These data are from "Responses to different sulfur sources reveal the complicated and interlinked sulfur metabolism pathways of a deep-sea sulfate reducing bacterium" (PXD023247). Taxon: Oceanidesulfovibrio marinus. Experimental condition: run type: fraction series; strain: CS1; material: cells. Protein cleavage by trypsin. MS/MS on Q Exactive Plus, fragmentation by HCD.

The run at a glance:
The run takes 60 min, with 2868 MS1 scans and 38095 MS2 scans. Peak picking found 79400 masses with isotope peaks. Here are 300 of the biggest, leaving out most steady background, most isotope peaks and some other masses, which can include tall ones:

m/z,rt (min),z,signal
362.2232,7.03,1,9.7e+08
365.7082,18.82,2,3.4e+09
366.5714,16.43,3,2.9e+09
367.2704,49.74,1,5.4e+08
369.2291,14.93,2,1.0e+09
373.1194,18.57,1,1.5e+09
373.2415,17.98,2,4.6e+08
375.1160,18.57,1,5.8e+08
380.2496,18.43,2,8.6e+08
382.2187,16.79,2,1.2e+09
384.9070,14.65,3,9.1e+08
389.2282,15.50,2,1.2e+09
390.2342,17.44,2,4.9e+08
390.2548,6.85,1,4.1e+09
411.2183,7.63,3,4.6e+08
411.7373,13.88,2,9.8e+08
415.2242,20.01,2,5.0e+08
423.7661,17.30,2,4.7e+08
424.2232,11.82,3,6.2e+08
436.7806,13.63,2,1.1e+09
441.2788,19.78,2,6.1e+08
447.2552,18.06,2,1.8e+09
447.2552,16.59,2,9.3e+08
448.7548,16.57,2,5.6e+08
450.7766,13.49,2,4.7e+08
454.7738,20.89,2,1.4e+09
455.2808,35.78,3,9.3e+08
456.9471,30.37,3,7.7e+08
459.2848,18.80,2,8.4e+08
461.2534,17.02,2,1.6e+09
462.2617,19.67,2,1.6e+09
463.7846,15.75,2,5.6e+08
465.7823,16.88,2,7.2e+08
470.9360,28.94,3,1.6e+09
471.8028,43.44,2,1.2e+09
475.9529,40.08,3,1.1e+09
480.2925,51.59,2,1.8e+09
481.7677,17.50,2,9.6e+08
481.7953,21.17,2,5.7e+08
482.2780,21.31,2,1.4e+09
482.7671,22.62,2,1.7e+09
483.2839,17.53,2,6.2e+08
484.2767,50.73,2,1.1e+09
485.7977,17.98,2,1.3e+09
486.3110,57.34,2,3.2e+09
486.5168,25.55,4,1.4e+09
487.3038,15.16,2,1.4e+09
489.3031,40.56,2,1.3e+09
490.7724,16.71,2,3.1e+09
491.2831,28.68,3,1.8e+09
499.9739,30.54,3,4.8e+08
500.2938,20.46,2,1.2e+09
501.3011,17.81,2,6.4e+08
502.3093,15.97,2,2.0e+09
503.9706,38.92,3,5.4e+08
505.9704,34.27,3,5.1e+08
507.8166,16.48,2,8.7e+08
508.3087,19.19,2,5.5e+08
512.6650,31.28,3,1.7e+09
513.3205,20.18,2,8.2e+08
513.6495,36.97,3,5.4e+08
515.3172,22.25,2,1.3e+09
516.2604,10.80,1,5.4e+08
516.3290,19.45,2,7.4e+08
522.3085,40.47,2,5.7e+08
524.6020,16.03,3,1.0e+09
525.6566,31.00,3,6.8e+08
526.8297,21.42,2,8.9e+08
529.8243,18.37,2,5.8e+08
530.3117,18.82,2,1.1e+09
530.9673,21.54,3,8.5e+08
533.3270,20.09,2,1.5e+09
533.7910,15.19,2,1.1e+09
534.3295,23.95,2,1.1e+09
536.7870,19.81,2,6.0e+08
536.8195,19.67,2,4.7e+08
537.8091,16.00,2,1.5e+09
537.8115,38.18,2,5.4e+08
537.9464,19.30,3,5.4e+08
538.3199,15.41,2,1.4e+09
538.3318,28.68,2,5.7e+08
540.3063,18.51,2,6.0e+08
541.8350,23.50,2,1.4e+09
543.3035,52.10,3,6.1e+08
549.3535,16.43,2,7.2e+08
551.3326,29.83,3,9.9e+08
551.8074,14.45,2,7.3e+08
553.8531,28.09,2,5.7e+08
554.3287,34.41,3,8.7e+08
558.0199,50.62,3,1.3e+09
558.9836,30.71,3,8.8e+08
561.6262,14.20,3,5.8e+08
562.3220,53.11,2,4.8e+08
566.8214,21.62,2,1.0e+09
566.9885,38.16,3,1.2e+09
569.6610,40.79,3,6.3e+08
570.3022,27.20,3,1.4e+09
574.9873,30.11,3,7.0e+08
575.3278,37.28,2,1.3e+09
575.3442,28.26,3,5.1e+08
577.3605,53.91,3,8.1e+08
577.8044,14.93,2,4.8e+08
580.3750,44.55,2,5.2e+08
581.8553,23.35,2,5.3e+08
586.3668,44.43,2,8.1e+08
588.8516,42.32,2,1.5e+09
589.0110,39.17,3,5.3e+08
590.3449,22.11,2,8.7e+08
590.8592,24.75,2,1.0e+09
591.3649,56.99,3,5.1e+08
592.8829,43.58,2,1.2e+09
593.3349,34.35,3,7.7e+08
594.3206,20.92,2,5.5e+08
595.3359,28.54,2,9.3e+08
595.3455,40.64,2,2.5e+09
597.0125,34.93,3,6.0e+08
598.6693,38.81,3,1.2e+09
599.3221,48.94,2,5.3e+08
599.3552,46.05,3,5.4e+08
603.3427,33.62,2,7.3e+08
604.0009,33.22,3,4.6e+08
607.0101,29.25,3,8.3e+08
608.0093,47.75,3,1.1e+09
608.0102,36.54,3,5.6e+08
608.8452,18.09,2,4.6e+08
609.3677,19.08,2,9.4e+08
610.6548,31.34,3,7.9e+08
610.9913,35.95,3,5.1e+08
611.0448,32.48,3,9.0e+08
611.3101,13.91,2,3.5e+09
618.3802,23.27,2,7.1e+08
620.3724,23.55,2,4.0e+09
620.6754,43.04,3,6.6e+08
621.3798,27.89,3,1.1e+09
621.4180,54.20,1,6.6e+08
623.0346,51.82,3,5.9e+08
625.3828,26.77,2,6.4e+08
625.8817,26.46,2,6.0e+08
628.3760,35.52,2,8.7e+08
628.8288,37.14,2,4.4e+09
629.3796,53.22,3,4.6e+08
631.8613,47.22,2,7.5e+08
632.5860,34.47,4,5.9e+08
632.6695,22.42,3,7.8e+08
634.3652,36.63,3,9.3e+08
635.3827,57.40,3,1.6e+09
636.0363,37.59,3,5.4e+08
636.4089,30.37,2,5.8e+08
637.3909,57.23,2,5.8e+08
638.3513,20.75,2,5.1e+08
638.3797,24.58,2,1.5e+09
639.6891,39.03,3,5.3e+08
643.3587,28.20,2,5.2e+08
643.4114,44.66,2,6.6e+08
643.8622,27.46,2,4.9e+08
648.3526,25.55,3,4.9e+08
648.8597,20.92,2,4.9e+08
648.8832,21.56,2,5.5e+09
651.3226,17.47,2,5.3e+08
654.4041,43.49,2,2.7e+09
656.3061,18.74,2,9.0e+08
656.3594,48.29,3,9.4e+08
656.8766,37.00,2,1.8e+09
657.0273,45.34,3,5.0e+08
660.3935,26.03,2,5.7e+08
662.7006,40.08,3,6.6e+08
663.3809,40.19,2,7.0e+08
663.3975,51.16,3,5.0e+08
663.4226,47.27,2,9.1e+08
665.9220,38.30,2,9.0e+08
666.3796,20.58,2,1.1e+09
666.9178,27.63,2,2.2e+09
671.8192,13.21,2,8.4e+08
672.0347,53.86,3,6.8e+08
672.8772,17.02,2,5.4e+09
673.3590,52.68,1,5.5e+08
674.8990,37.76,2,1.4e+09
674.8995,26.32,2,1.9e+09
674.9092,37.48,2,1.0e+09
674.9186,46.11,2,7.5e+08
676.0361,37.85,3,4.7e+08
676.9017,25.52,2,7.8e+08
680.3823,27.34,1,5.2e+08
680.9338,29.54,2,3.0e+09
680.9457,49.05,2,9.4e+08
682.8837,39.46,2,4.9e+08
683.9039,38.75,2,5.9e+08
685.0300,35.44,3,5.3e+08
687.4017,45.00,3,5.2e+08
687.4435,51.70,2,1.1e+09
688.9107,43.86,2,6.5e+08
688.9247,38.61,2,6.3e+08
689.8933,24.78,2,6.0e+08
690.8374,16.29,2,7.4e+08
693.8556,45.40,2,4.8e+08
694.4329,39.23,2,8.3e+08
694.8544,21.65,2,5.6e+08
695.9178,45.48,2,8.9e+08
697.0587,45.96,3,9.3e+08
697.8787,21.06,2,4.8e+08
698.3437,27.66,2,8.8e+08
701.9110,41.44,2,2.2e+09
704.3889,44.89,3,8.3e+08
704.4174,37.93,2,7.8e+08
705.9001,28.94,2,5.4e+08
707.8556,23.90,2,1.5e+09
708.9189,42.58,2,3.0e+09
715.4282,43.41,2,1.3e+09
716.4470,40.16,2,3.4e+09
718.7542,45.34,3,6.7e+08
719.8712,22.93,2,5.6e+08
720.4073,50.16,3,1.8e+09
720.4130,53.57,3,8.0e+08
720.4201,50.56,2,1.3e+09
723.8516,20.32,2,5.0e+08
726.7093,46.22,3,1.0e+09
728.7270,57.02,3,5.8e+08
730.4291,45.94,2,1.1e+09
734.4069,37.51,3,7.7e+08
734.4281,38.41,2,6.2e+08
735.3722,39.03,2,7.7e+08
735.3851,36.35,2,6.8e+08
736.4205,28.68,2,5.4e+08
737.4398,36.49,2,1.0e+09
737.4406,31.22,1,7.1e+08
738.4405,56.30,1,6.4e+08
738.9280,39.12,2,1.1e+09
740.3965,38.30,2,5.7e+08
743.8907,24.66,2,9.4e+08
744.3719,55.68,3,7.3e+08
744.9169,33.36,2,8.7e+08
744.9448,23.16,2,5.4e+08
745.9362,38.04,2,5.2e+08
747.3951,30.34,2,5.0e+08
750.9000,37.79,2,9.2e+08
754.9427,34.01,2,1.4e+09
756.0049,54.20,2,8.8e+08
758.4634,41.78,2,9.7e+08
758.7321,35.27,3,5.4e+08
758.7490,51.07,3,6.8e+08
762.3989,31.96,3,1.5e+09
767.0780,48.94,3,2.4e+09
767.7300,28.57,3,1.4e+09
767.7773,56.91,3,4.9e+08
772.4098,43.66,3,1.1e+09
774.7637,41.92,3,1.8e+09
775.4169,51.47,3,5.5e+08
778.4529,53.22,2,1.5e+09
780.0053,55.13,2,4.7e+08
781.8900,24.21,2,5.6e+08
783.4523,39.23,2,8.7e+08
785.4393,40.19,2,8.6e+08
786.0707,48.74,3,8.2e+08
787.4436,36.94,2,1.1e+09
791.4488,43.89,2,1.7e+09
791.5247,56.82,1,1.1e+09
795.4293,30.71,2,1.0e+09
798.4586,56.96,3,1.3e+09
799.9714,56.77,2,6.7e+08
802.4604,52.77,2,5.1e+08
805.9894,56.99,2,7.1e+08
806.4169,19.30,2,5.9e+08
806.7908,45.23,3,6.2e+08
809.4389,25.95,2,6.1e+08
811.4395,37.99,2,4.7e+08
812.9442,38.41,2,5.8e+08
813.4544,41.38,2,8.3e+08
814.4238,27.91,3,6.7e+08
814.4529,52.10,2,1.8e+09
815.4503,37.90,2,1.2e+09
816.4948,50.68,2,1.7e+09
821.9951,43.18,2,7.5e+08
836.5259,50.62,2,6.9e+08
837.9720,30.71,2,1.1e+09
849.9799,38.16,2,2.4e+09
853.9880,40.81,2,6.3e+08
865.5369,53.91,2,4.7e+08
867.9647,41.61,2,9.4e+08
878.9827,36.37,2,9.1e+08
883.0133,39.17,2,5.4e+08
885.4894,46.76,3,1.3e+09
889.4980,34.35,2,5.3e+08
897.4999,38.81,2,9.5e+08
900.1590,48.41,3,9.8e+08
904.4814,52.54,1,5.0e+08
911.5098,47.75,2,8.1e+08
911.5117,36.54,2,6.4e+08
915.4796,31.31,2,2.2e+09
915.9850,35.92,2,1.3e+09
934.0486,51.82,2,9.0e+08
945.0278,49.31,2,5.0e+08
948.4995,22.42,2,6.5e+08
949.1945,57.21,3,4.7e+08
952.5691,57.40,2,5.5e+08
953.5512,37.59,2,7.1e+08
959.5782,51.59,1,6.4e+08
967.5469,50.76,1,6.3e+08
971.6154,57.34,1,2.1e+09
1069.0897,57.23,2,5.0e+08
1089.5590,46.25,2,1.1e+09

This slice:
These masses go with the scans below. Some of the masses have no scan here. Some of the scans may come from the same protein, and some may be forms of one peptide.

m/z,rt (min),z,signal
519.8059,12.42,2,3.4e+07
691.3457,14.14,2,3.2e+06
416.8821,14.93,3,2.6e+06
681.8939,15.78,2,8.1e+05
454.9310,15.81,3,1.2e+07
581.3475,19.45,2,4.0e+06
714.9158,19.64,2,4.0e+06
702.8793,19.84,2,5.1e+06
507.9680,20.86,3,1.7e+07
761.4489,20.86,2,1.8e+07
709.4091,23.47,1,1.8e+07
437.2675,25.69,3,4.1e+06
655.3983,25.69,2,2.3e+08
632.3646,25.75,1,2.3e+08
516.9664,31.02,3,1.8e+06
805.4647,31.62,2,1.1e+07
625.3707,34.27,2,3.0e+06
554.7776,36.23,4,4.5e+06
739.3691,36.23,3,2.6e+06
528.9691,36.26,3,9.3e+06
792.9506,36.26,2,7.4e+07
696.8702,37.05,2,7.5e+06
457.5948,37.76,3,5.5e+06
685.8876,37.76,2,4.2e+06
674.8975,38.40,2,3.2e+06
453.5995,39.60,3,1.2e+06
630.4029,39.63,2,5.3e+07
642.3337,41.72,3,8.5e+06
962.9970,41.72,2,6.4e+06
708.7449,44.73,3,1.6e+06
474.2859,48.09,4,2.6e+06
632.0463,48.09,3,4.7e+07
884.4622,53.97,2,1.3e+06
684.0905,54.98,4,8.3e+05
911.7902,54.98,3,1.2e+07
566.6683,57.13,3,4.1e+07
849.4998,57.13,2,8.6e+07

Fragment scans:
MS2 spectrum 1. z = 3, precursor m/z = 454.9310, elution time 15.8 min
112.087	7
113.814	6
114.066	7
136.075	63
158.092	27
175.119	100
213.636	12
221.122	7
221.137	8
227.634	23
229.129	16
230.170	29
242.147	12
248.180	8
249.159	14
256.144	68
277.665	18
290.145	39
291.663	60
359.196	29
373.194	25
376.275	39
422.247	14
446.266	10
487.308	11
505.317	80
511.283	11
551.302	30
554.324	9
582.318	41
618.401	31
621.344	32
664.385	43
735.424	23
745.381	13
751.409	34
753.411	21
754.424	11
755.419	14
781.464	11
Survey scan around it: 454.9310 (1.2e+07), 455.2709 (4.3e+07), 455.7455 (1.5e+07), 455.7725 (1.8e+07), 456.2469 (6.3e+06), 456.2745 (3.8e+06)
Identified fragments: imm(Y) 136.08, b2++ 227.63, intact tag 230.17, b3++ 256.14, b4++ 291.66, b5++ 373.19, y1+ 376.28, y2-H2O+ 487.31, y2+ 505.32, b3+ 511.28, a4+ 554.32, b4+ 582.32, y3+ 618.40, b5+ 745.38, y4+ 781.46
Best candidate: (tmt)-SHGAYIEK(tmt)
Reliability: 99%
Protein: PLP-dependent lyase/thiolase (E8L03_10565, A0ABX6NIB1)

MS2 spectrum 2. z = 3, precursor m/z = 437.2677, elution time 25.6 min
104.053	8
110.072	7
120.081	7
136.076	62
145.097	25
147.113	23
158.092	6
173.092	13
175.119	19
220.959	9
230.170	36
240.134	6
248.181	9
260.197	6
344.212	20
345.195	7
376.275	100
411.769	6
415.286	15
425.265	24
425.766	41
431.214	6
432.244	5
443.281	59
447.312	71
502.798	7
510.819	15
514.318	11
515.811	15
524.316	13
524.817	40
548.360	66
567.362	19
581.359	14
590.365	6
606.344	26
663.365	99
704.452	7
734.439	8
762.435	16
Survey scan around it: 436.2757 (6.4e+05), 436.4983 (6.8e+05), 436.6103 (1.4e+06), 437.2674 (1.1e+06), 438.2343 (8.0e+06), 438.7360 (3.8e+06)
Identified fragments: imm(Y) 136.08, internal-TA-CO 145.10, internal-TA 173.09, intact tag 230.17, b1+ 344.21, y1+ 376.28, a2+ 415.29, b2+ 443.28, y2+ 447.31, y3+ 548.36, b3+ 606.34, b4+ 663.37, y5+ 704.45, a5+ 734.44, b5+ 762.44
Best candidate: (tmt)-NVYGVTAK(tmt)
Reliability: 99%
Protein: M20 family metallo-hydrolase (E8L03_03515, A0ABX6NDB2)

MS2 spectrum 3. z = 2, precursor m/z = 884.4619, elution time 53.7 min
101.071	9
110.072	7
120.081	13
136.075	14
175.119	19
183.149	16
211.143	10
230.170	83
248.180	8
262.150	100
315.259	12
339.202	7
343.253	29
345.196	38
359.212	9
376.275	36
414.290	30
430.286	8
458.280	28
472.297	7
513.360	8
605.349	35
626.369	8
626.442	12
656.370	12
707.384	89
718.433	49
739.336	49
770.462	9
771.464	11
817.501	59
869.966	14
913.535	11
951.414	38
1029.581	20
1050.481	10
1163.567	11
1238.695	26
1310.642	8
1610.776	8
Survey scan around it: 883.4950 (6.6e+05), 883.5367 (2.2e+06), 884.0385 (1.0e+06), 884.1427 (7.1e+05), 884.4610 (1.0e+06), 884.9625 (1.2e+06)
Identified fragments: imm(F) 120.08, y1+ 175.12, intact tag 230.17, y2+ 262.15, b1+ 345.20, a2+ 430.29, b2+ 458.28, b3+ 605.35, b4+ 718.43, y7+ 739.34, b5+ 817.50, y9+ 951.41, b7+ 1029.58, y10+ 1050.48, y11+ 1163.57, y12+ 1310.64
Best candidate: (tmt)-DLFLVPDFGASDSR
Reliability: 99%
Protein: M20 family metallo-hydrolase (E8L03_03515, A0ABX6NDB2)

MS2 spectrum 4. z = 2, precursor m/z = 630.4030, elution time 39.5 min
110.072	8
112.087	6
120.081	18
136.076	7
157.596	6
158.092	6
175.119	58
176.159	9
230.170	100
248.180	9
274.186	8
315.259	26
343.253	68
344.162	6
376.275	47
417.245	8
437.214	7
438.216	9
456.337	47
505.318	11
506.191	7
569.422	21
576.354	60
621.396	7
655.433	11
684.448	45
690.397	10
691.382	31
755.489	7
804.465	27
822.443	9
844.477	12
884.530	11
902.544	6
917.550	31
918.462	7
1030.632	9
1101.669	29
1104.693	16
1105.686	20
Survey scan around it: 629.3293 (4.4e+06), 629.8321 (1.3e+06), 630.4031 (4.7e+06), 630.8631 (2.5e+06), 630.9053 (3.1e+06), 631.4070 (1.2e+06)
Identified fragments: intact tag 230.17, a1+ 315.26, b1+ 343.25, y1+ 376.28, b2+ 456.34, y2+ 505.32, b3+ 569.42, y3+ 576.35, precursor-H2O++ 621.40, b4+ 684.45, y4+ 691.38, b5+ 755.49, y5+ 804.47, b6+ 884.53, y6+ 917.55
Best candidate: (tmt)-LLIDAEK(tmt)
Reliability: 99%
Protein: HDOD domain-containing protein (DQK91_14645, A0A6P1ZI06)

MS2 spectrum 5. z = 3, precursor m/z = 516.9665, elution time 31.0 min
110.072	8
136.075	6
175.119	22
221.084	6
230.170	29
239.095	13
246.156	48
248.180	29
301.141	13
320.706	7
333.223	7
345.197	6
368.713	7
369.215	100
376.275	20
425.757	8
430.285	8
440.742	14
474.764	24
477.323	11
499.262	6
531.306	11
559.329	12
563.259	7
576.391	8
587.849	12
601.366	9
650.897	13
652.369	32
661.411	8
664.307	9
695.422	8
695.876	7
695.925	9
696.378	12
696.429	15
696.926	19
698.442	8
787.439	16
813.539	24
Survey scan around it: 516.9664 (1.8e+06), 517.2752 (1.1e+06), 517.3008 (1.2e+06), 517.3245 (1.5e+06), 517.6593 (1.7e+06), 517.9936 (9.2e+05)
Identified fragments: y1+ 175.12, intact tag 230.17, y2+ 246.16, b4++ 474.76, b5++ 531.31, b6++ 587.85, y5+ 601.37, b7++ 652.37
Best candidate: (tmt)-MDK(tmt)DLLEAR
Reliability: 99%
Protein: DUF342 domain-containing protein (E8L03_05490, A0ABX6NFN3)

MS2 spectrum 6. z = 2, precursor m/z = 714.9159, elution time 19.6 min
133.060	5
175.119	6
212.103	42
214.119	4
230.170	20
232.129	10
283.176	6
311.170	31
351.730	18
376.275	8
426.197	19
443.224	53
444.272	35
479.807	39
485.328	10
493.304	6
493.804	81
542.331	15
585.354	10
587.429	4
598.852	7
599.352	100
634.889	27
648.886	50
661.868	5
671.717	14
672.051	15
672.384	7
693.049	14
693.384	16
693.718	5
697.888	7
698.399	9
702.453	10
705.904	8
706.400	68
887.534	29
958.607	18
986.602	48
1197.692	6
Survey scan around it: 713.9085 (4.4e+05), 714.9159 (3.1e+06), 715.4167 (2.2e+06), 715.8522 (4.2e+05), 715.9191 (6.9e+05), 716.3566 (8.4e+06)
Identified fragments: y1+ 133.06, internal-PN 212.10, y2-H2O+ 214.12, intact tag 230.17, y2+ 232.13, internal-NVP 311.17, y4-NH3+ 426.20, y4+ 443.22, b4++ 444.27, b5++ 493.80, b6++ 542.33, b1+ 587.43, b7++ 599.35, b8++ 648.89, b2+ 702.45, precursor-H2O++ 705.90, precursor-NH3++ 706.40, b4+ 887.53, a5+ 958.61, b5+ 986.60, b7+ 1197.69
Best candidate: (tmt)-K(tmt)DANVPNVN
Reliability: 99%
Protein: M20 family metallo-hydrolase (E8L03_03515, A0ABX6NDB2)

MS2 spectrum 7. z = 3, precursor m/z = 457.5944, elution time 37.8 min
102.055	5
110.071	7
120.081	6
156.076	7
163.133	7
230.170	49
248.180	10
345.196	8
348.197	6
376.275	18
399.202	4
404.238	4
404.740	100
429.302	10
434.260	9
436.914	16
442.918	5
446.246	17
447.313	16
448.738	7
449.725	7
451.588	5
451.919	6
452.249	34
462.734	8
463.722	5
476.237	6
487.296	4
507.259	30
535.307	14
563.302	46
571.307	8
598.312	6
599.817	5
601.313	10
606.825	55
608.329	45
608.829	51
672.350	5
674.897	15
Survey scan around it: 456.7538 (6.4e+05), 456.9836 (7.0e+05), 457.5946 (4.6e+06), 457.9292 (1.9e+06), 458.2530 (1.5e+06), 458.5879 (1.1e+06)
Identified fragments: imm(E) 102.06, imm(F) 120.08, intact tag 230.17, y4++ 348.20, y1+ 376.28, y5++ 404.74, y2-H2O+ 429.30, b2+ 434.26, y2+ 447.31, precursor-H2O+++ 451.59, precursor-NH3+++ 451.92, a3+ 535.31, b3+ 563.30
Best candidate: (tmt)-GFELPEAK(tmt) with a sodium ion in place of a proton (+21.982 Da) (unlocalised)
Reliability: 90%
Protein: Large ribosomal subunit protein uL4 (rplD, A0A6P1ZE37)

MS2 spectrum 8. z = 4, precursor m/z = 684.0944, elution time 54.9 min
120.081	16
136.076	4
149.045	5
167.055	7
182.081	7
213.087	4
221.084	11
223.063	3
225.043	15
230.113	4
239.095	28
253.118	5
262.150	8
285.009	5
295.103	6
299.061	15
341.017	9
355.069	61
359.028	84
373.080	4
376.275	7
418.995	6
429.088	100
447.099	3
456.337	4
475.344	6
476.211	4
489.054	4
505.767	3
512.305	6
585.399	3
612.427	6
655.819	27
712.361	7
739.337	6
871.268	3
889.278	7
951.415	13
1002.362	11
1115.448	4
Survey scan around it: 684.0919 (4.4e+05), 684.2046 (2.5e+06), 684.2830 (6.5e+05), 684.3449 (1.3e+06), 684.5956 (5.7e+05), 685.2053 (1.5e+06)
Compared with scan 3, this peptide measures about 965.44 Da heavier. The peaks in common include that scan's y2+, y7+ and y9+.
Identified fragments: imm(F) 120.08, y2+ 262.15, y9++ 476.21, b7++ 505.77, b10++ 655.82, b11++ 712.36, y7+ 739.34, y9+ 951.42
Best candidate: (tmt)-HNPDLFGANDLFLVPDFGASDSR
Reliability: 90%
Protein: M20 family metallo-hydrolase (E8L03_03515, A0ABX6NDB2)

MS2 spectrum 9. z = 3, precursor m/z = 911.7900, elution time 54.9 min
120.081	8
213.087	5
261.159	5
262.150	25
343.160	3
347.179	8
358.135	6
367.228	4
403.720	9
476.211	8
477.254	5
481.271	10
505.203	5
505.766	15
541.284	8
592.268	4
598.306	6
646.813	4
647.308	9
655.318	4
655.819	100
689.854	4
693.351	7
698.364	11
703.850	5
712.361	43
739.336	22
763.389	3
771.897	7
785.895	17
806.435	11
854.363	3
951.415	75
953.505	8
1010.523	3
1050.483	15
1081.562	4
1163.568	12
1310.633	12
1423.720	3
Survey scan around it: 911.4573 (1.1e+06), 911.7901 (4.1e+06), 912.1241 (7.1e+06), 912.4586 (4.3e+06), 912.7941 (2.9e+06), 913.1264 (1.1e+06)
Same neutral mass as scan 8, in a different charge state and at about the same time. The peaks in common include that scan's b7++, b10++, b11++, y2+, y7+, y9+ and y9++.
Identified fragments: imm(F) 120.08, internal-PD 213.09, internal-LF 261.16, y2+ 262.15, internal-NDL 343.16, b4++ 347.18, internal-GAND 358.14, b1+ 367.23, b5++ 403.72, y9++ 476.21, b6++ 477.25, b2+ 481.27, b7++ 505.77, b8++ 541.28, y6+ 592.27, b9++ 598.31, b10-H2O++ 646.81, b10-NH3++ 647.31, b10++ 655.82, b4+ 693.35, b11-NH3++ 703.85, b11++ 712.36, y7+ 739.34, b12++ 785.90, b5+ 806.44, y8+ 854.36, y9+ 951.42, b6+ 953.51, b7+ 1010.52, y10+ 1050.48, b8+ 1081.56, y11+ 1163.57, b10+ 1310.63, b11+ 1423.72
Best candidate: (tmt)-HNPDLFGANDLFLVPDFGASDSR
Reliability: 99%
Protein: M20 family metallo-hydrolase (E8L03_03515, A0ABX6NDB2)

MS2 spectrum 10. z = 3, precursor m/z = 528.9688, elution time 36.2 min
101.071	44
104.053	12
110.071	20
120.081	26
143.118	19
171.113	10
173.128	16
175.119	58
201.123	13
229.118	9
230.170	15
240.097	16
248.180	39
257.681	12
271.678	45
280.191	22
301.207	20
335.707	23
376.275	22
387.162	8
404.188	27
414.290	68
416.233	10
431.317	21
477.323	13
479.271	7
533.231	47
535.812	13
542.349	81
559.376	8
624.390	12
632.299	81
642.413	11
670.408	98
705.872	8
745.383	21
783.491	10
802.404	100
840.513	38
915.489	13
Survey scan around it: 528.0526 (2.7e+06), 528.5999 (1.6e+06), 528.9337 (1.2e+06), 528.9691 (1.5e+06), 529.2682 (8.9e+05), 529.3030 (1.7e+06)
Identified fragments: imm(Q) 101.07, internal-LG-CO 143.12, internal-LG 171.11, y1+ 175.12, internal-VE-CO 201.12, internal-VE 229.12, intact tag 230.17, b1+ 301.21, y3-NH3+ 387.16, y3+ 404.19, b2+ 414.29, y4+ 533.23, b3+ 542.35, y5+ 632.30, a4+ 642.41, b4+ 670.41, y6+ 745.38, b5+ 783.49, y7+ 802.40, b6+ 840.51, y8+ 915.49
Best candidate: (tmt)-ALQQLGIVENDR
Reliability: 99%
Protein: Ferrous iron transport protein A (E8L03_08720, A0ABX6NEL6)

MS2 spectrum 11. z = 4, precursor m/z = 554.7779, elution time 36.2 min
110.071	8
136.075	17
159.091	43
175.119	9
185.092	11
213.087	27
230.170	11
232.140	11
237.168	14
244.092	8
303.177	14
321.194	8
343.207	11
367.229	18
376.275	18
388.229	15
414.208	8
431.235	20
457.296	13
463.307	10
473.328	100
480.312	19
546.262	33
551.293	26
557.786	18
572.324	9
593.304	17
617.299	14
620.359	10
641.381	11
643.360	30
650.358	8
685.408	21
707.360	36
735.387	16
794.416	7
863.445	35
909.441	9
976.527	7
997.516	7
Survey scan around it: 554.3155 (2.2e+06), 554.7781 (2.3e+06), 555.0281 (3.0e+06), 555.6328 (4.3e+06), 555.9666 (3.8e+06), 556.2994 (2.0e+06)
Identified fragments: imm(H) 110.07, imm(W) 159.09, y1+ 175.12, intact tag 230.17, y2+ 232.14, y3+ 303.18, b1+ 367.23, y4-NH3+ 414.21, y4+ 431.24, b2+ 480.31, y5+ 546.26, b8++ 557.79, b9++ 593.30, y6+ 617.30, b11++ 707.36
Best candidate: (tmt)-HLPGPMHDALDWADQAGR
Reliability: 99%
Protein: HDOD domain-containing protein (DQK91_14645, A0A6P1ZI06)
Probably co-isolated: (tmt)-NLYDQIPDPK(tmt), 3+, precursor 554.32. Ions: y1+ 376.28, b2+ 457.30, y2+ 473.33, b3+ 620.36, y4+ 685.41, b4+ 735.39, b5+ 863.45, b6+ 976.53

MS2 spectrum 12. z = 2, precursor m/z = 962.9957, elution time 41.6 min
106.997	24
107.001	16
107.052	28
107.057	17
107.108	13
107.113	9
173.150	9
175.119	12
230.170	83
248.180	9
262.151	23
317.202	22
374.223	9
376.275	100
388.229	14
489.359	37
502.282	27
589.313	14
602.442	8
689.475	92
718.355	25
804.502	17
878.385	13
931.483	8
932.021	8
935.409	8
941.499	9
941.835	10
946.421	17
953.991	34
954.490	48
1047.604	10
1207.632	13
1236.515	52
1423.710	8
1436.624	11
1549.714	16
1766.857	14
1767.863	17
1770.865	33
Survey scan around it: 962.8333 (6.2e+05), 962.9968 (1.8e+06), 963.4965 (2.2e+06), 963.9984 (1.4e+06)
Identified fragments: intact tag 230.17, b1+ 317.20, b2+ 374.22, y1+ 376.28, y2+ 489.36, b3+ 502.28, b4+ 589.31, y3+ 602.44, y4+ 689.48, b5+ 718.36, y5+ 804.50, b6+ 878.39, b7+ 935.41, precursor-H2O++ 953.99, precursor-NH3++ 954.49, y7+ 1047.60, y8+ 1207.63, b9+ 1236.52, y10+ 1423.71, b11+ 1436.62, b12+ 1549.71
Best candidate: (tmt)-SGQSEC(cam)GWDSLLK(tmt)
Reliability: 99%
Protein: LTXXQ motif family protein (E8L03_12880, A0ABX6NJ67)

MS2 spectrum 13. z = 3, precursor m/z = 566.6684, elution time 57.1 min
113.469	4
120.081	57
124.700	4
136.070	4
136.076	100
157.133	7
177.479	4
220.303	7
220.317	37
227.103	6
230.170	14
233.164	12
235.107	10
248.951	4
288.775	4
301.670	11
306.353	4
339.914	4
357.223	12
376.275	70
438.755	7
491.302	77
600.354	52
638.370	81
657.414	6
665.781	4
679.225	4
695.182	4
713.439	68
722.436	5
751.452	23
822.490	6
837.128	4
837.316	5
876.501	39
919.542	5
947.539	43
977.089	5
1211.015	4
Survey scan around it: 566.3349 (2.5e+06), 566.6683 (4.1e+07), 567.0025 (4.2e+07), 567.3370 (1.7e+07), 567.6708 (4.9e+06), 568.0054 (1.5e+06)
Identified fragments: imm(F) 120.08, imm(Y) 136.08, intact tag 230.17, internal-YA 235.11, y1+ 376.28, y2+ 491.30, b3+ 600.35, y3+ 638.37, b4+ 713.44, y4+ 751.45, y5+ 822.49, b5+ 876.50, a6+ 919.54, b6+ 947.54
Best candidate: (tmt)-LQELYALFDK(tmt)
Reliability: 99%
Protein: M20 family metallo-hydrolase (E8L03_03515, A0ABX6NDB2)

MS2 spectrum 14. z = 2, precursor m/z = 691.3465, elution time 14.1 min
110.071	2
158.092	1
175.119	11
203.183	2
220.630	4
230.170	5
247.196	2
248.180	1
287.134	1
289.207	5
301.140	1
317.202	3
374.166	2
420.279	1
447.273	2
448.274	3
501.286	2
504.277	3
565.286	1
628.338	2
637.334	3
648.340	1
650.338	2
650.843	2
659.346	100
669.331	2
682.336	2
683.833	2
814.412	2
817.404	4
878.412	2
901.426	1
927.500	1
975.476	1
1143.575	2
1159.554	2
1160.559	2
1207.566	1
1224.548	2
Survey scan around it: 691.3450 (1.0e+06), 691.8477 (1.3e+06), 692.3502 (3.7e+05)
Identified fragments: y1-NH3+ 158.09, y1+ 175.12, intact tag 230.17, y2-NH3+ 287.13, a1+ 289.21, b1+ 317.20, y3-NH3+ 374.17, b3-CH4SO+ 501.29, y4+ 504.28, b3+ 565.29, precursor-CH4SO++ 659.35, precursor-H2O++ 682.34, b6-CH4SO+ 814.41, y7+ 817.40, b6+ 878.41, y8-NH3+ 901.43, b7-CH4SO+ 927.50, b9-CH4SO+ 1143.58, b9+ 1207.57
Best candidate: (tmt)-SM(ox)TPSELSER
Reliability: 90%
Protein: Rhodanese domain-containing protein (DQK91_09835, A0A6P1ZHS7)

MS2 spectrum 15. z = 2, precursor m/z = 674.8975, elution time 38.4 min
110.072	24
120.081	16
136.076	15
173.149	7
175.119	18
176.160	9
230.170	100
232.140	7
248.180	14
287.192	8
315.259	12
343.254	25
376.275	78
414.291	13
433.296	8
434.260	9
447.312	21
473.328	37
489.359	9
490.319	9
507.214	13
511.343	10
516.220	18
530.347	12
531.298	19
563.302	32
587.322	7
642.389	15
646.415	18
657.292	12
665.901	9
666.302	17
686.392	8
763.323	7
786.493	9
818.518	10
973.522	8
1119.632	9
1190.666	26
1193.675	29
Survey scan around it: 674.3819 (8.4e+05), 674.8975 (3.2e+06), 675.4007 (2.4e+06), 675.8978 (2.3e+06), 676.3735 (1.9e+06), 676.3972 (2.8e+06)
Relative to scan 7, this peptide measures about 21.98 Da lighter. The peaks in common include scan 7's b2+, b3+, y1+ and y2+.
Identified fragments: imm(F) 120.08, intact tag 230.17, b1+ 287.19, y1+ 376.28, b2+ 434.26, y2+ 447.31, b3+ 563.30, y5+ 786.49, b7+ 973.52
Best candidate: (tmt)-GFELPEAK(tmt)
Reliability: 98%
Protein: Large ribosomal subunit protein uL4 (rplD, A0A6P1ZE37)

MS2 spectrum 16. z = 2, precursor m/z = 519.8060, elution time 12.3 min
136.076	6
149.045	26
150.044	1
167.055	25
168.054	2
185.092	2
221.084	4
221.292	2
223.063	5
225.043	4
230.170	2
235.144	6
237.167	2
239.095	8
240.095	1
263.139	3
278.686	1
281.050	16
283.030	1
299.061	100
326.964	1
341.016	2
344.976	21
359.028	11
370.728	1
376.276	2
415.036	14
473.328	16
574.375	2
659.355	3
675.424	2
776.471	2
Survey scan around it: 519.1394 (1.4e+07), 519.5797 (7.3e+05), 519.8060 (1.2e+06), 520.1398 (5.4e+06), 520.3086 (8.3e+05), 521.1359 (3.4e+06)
Identified fragments: none made
Best candidate: none found

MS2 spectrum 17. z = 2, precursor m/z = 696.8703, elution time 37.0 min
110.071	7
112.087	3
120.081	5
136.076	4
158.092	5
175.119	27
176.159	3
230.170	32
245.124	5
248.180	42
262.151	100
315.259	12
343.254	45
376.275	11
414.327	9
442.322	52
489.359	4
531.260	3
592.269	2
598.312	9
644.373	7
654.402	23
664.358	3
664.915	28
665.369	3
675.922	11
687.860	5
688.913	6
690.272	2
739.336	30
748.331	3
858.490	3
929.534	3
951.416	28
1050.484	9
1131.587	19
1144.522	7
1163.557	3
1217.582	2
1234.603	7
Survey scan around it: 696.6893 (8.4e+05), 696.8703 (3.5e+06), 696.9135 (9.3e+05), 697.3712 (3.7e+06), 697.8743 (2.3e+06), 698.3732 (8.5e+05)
Relative to scan 3, the neutral mass is about 375.18 Da lighter. Recurring here: that scan's y1+, y2+, y7+, y9+ and y10+. Moved by the same mass: scan 3's b4+ to 343.25 (b1+ here), b5+ to 442.32 (b2+ here), b7+ to 654.40 (b4+ here).
Identified fragments: imm(R-NH3) 112.09, imm(F) 120.08, y1-NH3+ 158.09, y1+ 175.12, intact tag 230.17, y2-NH3+ 245.12, y2+ 262.15, a1+ 315.26, b1+ 343.25, a2+ 414.33, b2+ 442.32, y6+ 592.27, b4+ 654.40, precursor-H2O++ 687.86, y7+ 739.34, b6+ 858.49, b7+ 929.53, y9+ 951.42, y10+ 1050.48, b9+ 1131.59
Best candidate: (tmt)-LVPDFGASDSR
Reliability: 99%
Protein: M20 family metallo-hydrolase (E8L03_03515, A0ABX6NDB2)

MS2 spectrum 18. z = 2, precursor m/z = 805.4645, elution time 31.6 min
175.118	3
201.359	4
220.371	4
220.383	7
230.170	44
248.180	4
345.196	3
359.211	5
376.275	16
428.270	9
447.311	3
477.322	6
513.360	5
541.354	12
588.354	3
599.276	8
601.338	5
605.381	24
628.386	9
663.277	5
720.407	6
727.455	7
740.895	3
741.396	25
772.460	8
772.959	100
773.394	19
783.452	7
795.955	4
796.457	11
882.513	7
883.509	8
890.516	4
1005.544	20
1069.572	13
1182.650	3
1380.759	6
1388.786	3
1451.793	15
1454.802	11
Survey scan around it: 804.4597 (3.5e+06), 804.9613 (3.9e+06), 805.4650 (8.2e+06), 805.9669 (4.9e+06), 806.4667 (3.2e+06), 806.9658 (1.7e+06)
Identified fragments: intact tag 230.17, y1+ 376.28, b2+ 428.27, y2+ 477.32, a3+ 513.36, b3+ 541.35, y3-NH3+ 588.35, y3+ 605.38, b4+ 628.39, y4+ 720.41, b5+ 727.46, precursor-H2O++ 796.46, b6+ 890.52, b7+ 1005.54, y7+ 1069.57, y8+ 1182.65
Best candidate: (tmt)-PTISVYDQTK(tmt)
Reliability: 99%
Protein: Large ribosomal subunit protein uL4 (rplD, A0A6P1ZE37)

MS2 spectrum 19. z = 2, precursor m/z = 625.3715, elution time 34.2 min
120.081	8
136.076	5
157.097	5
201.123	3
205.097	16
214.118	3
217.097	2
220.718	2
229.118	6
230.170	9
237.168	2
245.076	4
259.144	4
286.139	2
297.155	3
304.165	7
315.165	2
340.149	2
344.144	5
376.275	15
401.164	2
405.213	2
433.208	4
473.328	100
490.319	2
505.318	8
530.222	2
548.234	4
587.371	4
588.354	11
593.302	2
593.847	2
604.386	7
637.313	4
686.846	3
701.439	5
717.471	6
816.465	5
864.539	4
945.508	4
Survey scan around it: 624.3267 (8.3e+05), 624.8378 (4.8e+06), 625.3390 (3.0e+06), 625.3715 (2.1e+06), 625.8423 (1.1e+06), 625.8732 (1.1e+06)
Identified fragments: imm(F) 120.08, b2+ 214.12, intact tag 230.17, b3-H2O+ 297.16, b3+ 315.17, y1+ 376.28, y2+ 505.32, y3+ 604.39, y4+ 717.47, y5+ 864.54
Best candidate: VNTAFLVEK(tmt)
Reliability: 99%
Protein: Ferrous iron transport protein A (E8L03_08720, A0ABX6NEL6)

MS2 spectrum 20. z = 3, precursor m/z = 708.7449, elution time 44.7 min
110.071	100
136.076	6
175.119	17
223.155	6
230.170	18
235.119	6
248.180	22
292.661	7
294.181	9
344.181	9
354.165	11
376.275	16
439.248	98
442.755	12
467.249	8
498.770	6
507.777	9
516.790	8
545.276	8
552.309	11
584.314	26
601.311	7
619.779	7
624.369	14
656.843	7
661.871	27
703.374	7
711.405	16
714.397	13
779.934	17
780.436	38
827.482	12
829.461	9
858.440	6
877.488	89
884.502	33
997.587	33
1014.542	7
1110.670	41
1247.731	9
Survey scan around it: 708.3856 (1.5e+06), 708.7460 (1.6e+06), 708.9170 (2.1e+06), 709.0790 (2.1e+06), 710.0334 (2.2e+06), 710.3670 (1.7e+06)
Identified fragments: imm(H) 110.07, y1+ 175.12, intact tag 230.17, internal-HP 235.12, y6++ 292.66, internal-PPV 294.18, y9++ 439.25, y10-H2O++ 498.77, y10++ 507.78, y6+ 584.31, b3+ 601.31, b9++ 624.37, b4+ 714.40, y8+ 780.44, b5+ 827.48, y9+ 877.49, b6+ 884.50, b7+ 997.59, y10+ 1014.54, b8+ 1110.67, b9+ 1247.73
Best candidate: (tmt)-QNELIGILHPPVPGTPGR
Reliability: 99%
Protein: DUF342 domain-containing protein (E8L03_05490, A0ABX6NFN3)

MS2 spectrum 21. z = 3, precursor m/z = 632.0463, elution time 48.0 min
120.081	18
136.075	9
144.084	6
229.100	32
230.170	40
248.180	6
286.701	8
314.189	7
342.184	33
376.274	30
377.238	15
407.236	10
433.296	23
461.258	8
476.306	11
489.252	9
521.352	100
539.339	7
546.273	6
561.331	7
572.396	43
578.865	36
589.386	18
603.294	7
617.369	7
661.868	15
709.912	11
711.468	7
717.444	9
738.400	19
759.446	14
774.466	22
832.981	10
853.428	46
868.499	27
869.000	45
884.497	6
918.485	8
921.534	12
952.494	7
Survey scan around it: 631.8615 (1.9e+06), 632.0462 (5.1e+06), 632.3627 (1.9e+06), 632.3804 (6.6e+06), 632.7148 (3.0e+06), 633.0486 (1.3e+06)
Identified fragments: imm(F) 120.08, intact tag 230.17, y3++ 286.70, y1+ 376.27, b1+ 377.24, b2+ 476.31, y7++ 521.35, y3+ 572.40, y8++ 578.87, b9++ 661.87, y10++ 709.91, y4-NH3+ 711.47, b4+ 738.40, y11++ 759.45, b5+ 853.43, b6+ 952.49
Best candidate: (tmt)-FVFDDVTLRPVK(tmt)
Reliability: 99%
Protein: HDOD domain-containing protein (DQK91_14645, A0A6P1ZI06)

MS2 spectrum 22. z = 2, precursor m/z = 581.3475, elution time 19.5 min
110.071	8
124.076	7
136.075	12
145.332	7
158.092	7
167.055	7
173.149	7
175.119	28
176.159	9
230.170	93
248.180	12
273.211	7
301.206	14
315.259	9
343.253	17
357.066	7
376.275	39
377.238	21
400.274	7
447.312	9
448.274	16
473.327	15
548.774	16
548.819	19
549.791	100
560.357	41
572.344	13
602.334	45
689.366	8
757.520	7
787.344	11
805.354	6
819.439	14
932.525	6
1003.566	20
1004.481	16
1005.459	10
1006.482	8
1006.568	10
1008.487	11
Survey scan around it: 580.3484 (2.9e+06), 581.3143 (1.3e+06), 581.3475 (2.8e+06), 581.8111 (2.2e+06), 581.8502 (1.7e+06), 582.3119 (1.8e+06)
Identified fragments: intact tag 230.17, a1+ 315.26, b1+ 343.25, y1+ 376.28, b2+ 400.27, y2+ 473.33, y3+ 560.36, precursor-H2O++ 572.34, b4+ 602.33, b5+ 689.37, y6+ 819.44
Best candidate: (tmt)-LGSDSPK(tmt)
Reliability: 99%
Protein: DUF342 domain-containing protein (E8L03_05490, A0ABX6NFN3)

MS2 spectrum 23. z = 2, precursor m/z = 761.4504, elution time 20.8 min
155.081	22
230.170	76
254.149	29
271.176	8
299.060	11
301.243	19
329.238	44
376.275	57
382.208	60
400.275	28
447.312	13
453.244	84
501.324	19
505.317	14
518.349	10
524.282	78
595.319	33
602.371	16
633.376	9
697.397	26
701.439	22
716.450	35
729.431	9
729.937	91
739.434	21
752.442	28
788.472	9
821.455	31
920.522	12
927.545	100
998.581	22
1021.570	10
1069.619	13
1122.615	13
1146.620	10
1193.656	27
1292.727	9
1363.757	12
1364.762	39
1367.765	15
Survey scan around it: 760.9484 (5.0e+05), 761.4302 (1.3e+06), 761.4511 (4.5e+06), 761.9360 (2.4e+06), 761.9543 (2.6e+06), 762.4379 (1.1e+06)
Identified fragments: intact tag 230.17, a1+ 301.24, b1+ 329.24, y1+ 376.28, b2+ 400.28, b3+ 501.32, y2+ 505.32, b4+ 602.37, y3+ 633.38, b5+ 701.44, precursor-H2O++ 752.44, b6+ 788.47, y5+ 821.46, y6+ 920.52, y7+ 1021.57, y8+ 1122.62, b9+ 1146.62, y9+ 1193.66
Best candidate: (tmt)-VATTVSTQEK(tmt)
Reliability: 99%
Protein: Quinone oxidoreductase (DQK91_17140, A0A6P1ZEE4)

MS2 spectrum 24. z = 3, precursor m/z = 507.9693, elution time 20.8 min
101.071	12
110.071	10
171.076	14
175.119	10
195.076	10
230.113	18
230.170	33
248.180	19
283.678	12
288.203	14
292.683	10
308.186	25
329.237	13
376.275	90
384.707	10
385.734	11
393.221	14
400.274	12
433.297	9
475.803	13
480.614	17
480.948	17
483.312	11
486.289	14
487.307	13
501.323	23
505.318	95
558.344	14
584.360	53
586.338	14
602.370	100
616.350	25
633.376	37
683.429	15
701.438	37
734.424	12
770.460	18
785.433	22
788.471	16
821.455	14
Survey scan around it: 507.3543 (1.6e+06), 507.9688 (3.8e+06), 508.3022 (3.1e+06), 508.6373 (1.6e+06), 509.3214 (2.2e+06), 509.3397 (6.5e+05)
The same neutral mass as scan 23, at another charge and at about the same time. Shared peaks include that scan's b3+, b4+, b5+, b6+, y1+, y2+, y3+ and y5+.
Identified fragments: imm(Q) 101.07, internal-TQ 230.11, intact tag 230.17, y3-H2O++ 308.19, b1+ 329.24, y1+ 376.28, b2+ 400.27, b3-H2O+ 483.31, y2-H2O+ 487.31, b3+ 501.32, y2+ 505.32, b4-H2O+ 584.36, b4+ 602.37, y3-NH3+ 616.35, y3+ 633.38, b5-H2O+ 683.43, b5+ 701.44, y4+ 734.42, b6-H2O+ 770.46, b6+ 788.47, y5+ 821.46
Best candidate: (tmt)-VATTVSTQEK(tmt)
Reliability: 99%
Protein: Quinone oxidoreductase (DQK91_17140, A0A6P1ZEE4)

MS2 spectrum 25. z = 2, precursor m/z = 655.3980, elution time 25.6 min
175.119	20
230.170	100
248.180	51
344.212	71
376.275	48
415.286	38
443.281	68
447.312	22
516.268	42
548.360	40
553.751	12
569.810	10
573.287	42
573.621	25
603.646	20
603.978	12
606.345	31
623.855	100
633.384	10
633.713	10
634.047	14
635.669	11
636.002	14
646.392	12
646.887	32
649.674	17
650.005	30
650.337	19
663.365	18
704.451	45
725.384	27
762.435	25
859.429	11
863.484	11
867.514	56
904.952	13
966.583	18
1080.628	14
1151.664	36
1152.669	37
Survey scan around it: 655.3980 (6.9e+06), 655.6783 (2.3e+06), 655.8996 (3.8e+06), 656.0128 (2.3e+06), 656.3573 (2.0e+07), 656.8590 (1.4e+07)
The same neutral mass as scan 2, at another charge and at about the same time. Shared peaks include that scan's b2+, b3+, b4+, b5+, y1+, y2+, y3+ and y5+.
Identified fragments: intact tag 230.17, b1+ 344.21, y1+ 376.28, a2+ 415.29, b2+ 443.28, y2+ 447.31, y3+ 548.36, b3+ 606.35, precursor-H2O++ 646.39, precursor-NH3++ 646.89, b4+ 663.37, y5+ 704.45, b5+ 762.44, b6+ 863.48, y6+ 867.51, y7+ 966.58
Best candidate: (tmt)-NVYGVTAK(tmt)
Reliability: 99%
Protein: M20 family metallo-hydrolase (E8L03_03515, A0ABX6NDB2)

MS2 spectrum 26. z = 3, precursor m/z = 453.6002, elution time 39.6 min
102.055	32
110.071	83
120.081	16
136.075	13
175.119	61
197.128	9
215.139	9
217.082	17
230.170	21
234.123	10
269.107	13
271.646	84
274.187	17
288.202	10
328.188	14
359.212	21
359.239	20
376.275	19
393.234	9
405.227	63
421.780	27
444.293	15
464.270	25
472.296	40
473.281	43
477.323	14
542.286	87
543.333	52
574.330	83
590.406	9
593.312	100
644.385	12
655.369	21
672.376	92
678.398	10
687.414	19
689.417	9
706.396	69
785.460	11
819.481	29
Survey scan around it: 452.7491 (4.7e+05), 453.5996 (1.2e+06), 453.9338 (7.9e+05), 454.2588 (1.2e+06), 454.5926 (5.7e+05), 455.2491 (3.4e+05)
Identified fragments: imm(E) 102.06, y1+ 175.12, intact tag 230.17, y2+ 288.20, b1+ 359.21, y3+ 359.24, b2+ 472.30, y4+ 473.28, b3+ 543.33, y5+ 574.33, a4+ 644.39, b4+ 672.38, y6+ 687.41, b5+ 785.46
Best candidate: (tmt)-ELAEITNAIR
Reliability: 99%
Protein: DUF342 domain-containing protein (E8L03_05490, A0ABX6NFN3)
Probably co-isolated: (tmt)-YAELLHMVR, 3+, precursor 454.26. Ions: y2+ 274.19, y3+ 405.23, b2+ 464.27, y4+ 542.29, b3+ 593.31, y5+ 655.37, b4+ 706.40, b5+ 819.48

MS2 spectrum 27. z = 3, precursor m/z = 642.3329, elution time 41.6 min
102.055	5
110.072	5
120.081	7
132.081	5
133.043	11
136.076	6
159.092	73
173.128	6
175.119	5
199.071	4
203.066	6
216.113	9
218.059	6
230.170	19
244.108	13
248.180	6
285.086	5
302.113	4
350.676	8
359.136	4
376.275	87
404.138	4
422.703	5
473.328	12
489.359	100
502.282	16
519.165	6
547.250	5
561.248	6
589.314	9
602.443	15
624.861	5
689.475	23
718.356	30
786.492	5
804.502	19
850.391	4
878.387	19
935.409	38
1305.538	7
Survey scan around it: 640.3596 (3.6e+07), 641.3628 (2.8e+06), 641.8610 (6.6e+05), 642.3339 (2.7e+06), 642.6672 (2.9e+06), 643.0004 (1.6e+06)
The same neutral mass as scan 12, at another charge and at about the same time. Recurring here: that scan's b5+, b6+, b7+, y1+, y2+, y3+, y4+ and y5+.
Identified fragments: imm(E) 102.06, imm(C(cam)) 133.04, imm(W) 159.09, internal-DS 203.07, internal-GW-CO 216.11, internal-C(cam)G 218.06, intact tag 230.17, internal-GW 244.11, internal-WD 302.11, internal-GWD 359.14, y1+ 376.28, internal-C(cam)GW 404.14, y2+ 489.36, b3+ 502.28, internal-C(cam)GWD 519.17, b4+ 589.31, y3+ 602.44, y4+ 689.48, b5+ 718.36, y5-H2O+ 786.49, y5+ 804.50, a6+ 850.39, b6+ 878.39, b7+ 935.41, b10-H2O+ 1305.54
Best candidate: (tmt)-SGQSEC(cam)GWDSLLK(tmt)
Reliability: 99%
Protein: LTXXQ motif family protein (E8L03_12880, A0ABX6NJ67)

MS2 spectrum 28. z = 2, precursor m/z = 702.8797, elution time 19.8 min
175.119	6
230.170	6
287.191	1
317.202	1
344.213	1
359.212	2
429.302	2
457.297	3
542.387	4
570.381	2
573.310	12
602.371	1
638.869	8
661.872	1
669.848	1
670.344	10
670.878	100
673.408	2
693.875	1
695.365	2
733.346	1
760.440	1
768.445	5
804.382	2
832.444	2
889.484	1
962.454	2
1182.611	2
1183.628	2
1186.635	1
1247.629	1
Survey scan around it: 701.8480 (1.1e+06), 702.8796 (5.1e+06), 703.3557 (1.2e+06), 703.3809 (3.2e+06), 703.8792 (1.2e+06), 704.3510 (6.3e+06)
Identified fragments: y1+ 175.12, intact tag 230.17, b1+ 287.19, b2+ 344.21, a3+ 429.30, b3+ 457.30, a4+ 542.39, b4+ 570.38, y6+ 573.31, precursor-CH4SO++ 670.88, precursor-H2O++ 693.88, b6-CH4SO+ 768.45, b6+ 832.44
Best candidate: (tmt)-GGIIM(ox)DGGGQVR
Reliability: 99%
Protein: DUF342 domain-containing protein (E8L03_05490, A0ABX6NFN3)

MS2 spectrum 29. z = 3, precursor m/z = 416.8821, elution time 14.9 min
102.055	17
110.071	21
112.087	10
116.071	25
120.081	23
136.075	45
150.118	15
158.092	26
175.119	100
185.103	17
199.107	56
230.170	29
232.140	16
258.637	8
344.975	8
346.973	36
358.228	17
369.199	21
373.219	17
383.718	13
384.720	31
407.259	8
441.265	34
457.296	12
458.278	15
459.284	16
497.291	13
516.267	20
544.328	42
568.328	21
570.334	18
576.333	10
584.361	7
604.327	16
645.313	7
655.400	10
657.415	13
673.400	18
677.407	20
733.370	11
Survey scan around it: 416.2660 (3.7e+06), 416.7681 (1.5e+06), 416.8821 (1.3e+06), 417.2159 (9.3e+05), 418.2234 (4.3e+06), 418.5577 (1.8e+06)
Identified fragments: imm(E) 102.06, imm(H) 110.07, imm(R-NH3) 112.09, imm(F) 120.08, imm(Y) 136.08, y1-NH3+ 158.09, y1+ 175.12, y3++ 185.10, intact tag 230.17, y2+ 232.14, y4++ 258.64, y3+ 369.20, b2+ 441.27, y4+ 516.27, a3+ 576.33, b3+ 604.33, y5+ 645.31, b4+ 733.37
Best candidate: (tmt)-PNYEFHGR
Reliability: 99%
Protein: Rhodanese domain-containing protein (DQK91_09835, A0A6P1ZHS7)

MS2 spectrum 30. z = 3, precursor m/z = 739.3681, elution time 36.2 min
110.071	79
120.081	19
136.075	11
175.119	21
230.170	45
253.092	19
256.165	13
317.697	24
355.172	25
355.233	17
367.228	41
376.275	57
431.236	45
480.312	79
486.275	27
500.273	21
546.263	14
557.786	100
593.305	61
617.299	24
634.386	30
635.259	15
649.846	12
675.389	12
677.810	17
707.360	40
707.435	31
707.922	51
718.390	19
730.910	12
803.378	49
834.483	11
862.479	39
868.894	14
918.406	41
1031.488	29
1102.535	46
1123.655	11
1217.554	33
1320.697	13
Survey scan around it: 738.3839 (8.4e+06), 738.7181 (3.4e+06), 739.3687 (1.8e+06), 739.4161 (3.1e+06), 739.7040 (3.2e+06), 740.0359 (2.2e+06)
The same neutral mass as scan 11, in a different charge state and at about the same time. Recurring here: that scan's b2+, b8++, b9++, b11++, y1+, y4+, y5+ and y6+.
Identified fragments: imm(H) 110.07, y1+ 175.12, intact tag 230.17, internal-HD 253.09, b4++ 317.70, b1+ 367.23, y4+ 431.24, b2+ 480.31, b7++ 500.27, y5+ 546.26, b8++ 557.79, b9++ 593.31, y6+ 617.30, b4+ 634.39, internal-PGPMHD 635.26, b10++ 649.85, y12++ 677.81, b11++ 707.36, y7+ 803.38, a6+ 834.48, b6+ 862.48, y16++ 868.89, y8+ 918.41, y9+ 1031.49, y10+ 1102.54, y11+ 1217.55
Best candidate: (tmt)-HLPGPMHDALDWADQAGR
Reliability: 99%
Protein: HDOD domain-containing protein (DQK91_14645, A0A6P1ZI06)

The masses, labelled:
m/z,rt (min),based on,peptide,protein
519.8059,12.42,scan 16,no label,-
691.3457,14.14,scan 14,(tmt)-SM(ox)TPSELSER,Rhodanese domain-containing protein (A0A6P1ZHS7)
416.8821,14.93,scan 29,(tmt)-PNYEFHGR,Rhodanese domain-containing protein (A0A6P1ZHS7)
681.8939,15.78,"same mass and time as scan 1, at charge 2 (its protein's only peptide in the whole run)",(tmt)-SHGAYIEK(tmt),PLP-dependent lyase/thiolase (A0ABX6NIB1) (rests on one peptide)
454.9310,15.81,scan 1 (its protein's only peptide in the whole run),(tmt)-SHGAYIEK(tmt),PLP-dependent lyase/thiolase (A0ABX6NIB1) (rests on one peptide)
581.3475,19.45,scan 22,(tmt)-LGSDSPK(tmt),DUF342 domain-containing protein (A0ABX6NFN3)
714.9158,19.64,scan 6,(tmt)-K(tmt)DANVPNVN,M20 family metallo-hydrolase (A0ABX6NDB2)
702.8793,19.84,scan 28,(tmt)-GGIIM(ox)DGGGQVR,DUF342 domain-containing protein (A0ABX6NFN3)
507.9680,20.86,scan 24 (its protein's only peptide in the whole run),(tmt)-VATTVSTQEK(tmt),Quinone oxidoreductase (A0A6P1ZEE4) (rests on one peptide)
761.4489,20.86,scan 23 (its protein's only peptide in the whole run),(tmt)-VATTVSTQEK(tmt),Quinone oxidoreductase (A0A6P1ZEE4) (rests on one peptide)
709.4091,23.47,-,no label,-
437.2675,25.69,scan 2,(tmt)-NVYGVTAK(tmt),M20 family metallo-hydrolase (A0ABX6NDB2)
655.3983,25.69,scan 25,(tmt)-NVYGVTAK(tmt),M20 family metallo-hydrolase (A0ABX6NDB2)
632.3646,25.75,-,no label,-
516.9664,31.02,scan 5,(tmt)-MDK(tmt)DLLEAR,DUF342 domain-containing protein (A0ABX6NFN3)
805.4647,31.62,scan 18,(tmt)-PTISVYDQTK(tmt),rplD
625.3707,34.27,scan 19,VNTAFLVEK(tmt),Ferrous iron transport protein A (A0ABX6NEL6)
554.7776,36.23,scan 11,(tmt)-HLPGPMHDALDWADQAGR,HDOD domain-containing protein (A0A6P1ZI06)
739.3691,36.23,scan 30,(tmt)-HLPGPMHDALDWADQAGR,HDOD domain-containing protein (A0A6P1ZI06)
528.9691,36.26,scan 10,(tmt)-ALQQLGIVENDR,Ferrous iron transport protein A (A0ABX6NEL6)
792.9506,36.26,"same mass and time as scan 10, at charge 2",(tmt)-ALQQLGIVENDR,Ferrous iron transport protein A (A0ABX6NEL6)
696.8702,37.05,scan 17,(tmt)-LVPDFGASDSR,M20 family metallo-hydrolase (A0ABX6NDB2)
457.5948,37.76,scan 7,(tmt)-GFELPEAK(tmt) with a sodium ion in place of a proton (+21.982 Da); the site is not settled,rplD
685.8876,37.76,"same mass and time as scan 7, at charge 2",(tmt)-GFELPEAK(tmt) + a sodium ion in place of a proton (+21.982 Da) (site open),rplD
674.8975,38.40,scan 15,(tmt)-GFELPEAK(tmt),rplD
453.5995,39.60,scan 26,(tmt)-ELAEITNAIR,DUF342 domain-containing protein (A0ABX6NFN3)
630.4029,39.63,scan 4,(tmt)-LLIDAEK(tmt),HDOD domain-containing protein (A0A6P1ZI06)
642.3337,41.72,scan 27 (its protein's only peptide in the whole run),(tmt)-SGQSEC(cam)GWDSLLK(tmt),LTXXQ motif family protein (A0ABX6NJ67) (rests on one peptide)
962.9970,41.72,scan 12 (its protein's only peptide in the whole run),(tmt)-SGQSEC(cam)GWDSLLK(tmt),LTXXQ motif family protein (A0ABX6NJ67) (rests on one peptide)
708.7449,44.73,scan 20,(tmt)-QNELIGILHPPVPGTPGR,DUF342 domain-containing protein (A0ABX6NFN3)
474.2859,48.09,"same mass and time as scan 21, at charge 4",(tmt)-FVFDDVTLRPVK(tmt),HDOD domain-containing protein (A0A6P1ZI06)
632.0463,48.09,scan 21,(tmt)-FVFDDVTLRPVK(tmt),HDOD domain-containing protein (A0A6P1ZI06)
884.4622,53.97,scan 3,(tmt)-DLFLVPDFGASDSR,M20 family metallo-hydrolase (A0ABX6NDB2)
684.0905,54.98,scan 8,(tmt)-HNPDLFGANDLFLVPDFGASDSR,M20 family metallo-hydrolase (A0ABX6NDB2)
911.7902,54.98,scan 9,(tmt)-HNPDLFGANDLFLVPDFGASDSR,M20 family metallo-hydrolase (A0ABX6NDB2)
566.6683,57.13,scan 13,(tmt)-LQELYALFDK(tmt),M20 family metallo-hydrolase (A0ABX6NDB2)
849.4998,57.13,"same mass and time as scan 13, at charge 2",(tmt)-LQELYALFDK(tmt),M20 family metallo-hydrolase (A0ABX6NDB2)

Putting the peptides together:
- Scans 2, 3, 6, 8, 9, 13, 17 and 25: 6 peptides of M20 family metallo-hydrolase (E8L03_03515, A0ABX6NDB2). These scans cover residues 180-202, 245-254, 271-279 and 351-358 of its 416 residues.
- Scans 4, 11, 21 and 30: 3 peptides of HDOD domain-containing protein (DQK91_14645, A0A6P1ZI06). These scans cover residues 122-133 and 328-352 of its 458 residues.
- Scans 5, 20, 22, 26 and 28: 5 peptides of DUF342 domain-containing protein (E8L03_05490, A0ABX6NFN3). These scans cover residues 55-63, 328-345, 457-468, 571-577 and 604-613 of its 671 residues.
- Scans 7, 15 and 18: 2 peptides of Large ribosomal subunit protein uL4 (rplD, A0A6P1ZE37). These scans cover residues 2-11 and 128-135 of its 206 residues.
- Scans 10 and 19: 2 peptides of Ferrous iron transport protein A (E8L03_08720, A0ABX6NEL6). These scans cover residues 113-124 and 177-185 of its 251 residues.
- Scans 14 and 29: 2 peptides of Rhodanese domain-containing protein (DQK91_09835, A0A6P1ZHS7). These scans cover residues 8-17 and 234-241 of its 316 residues.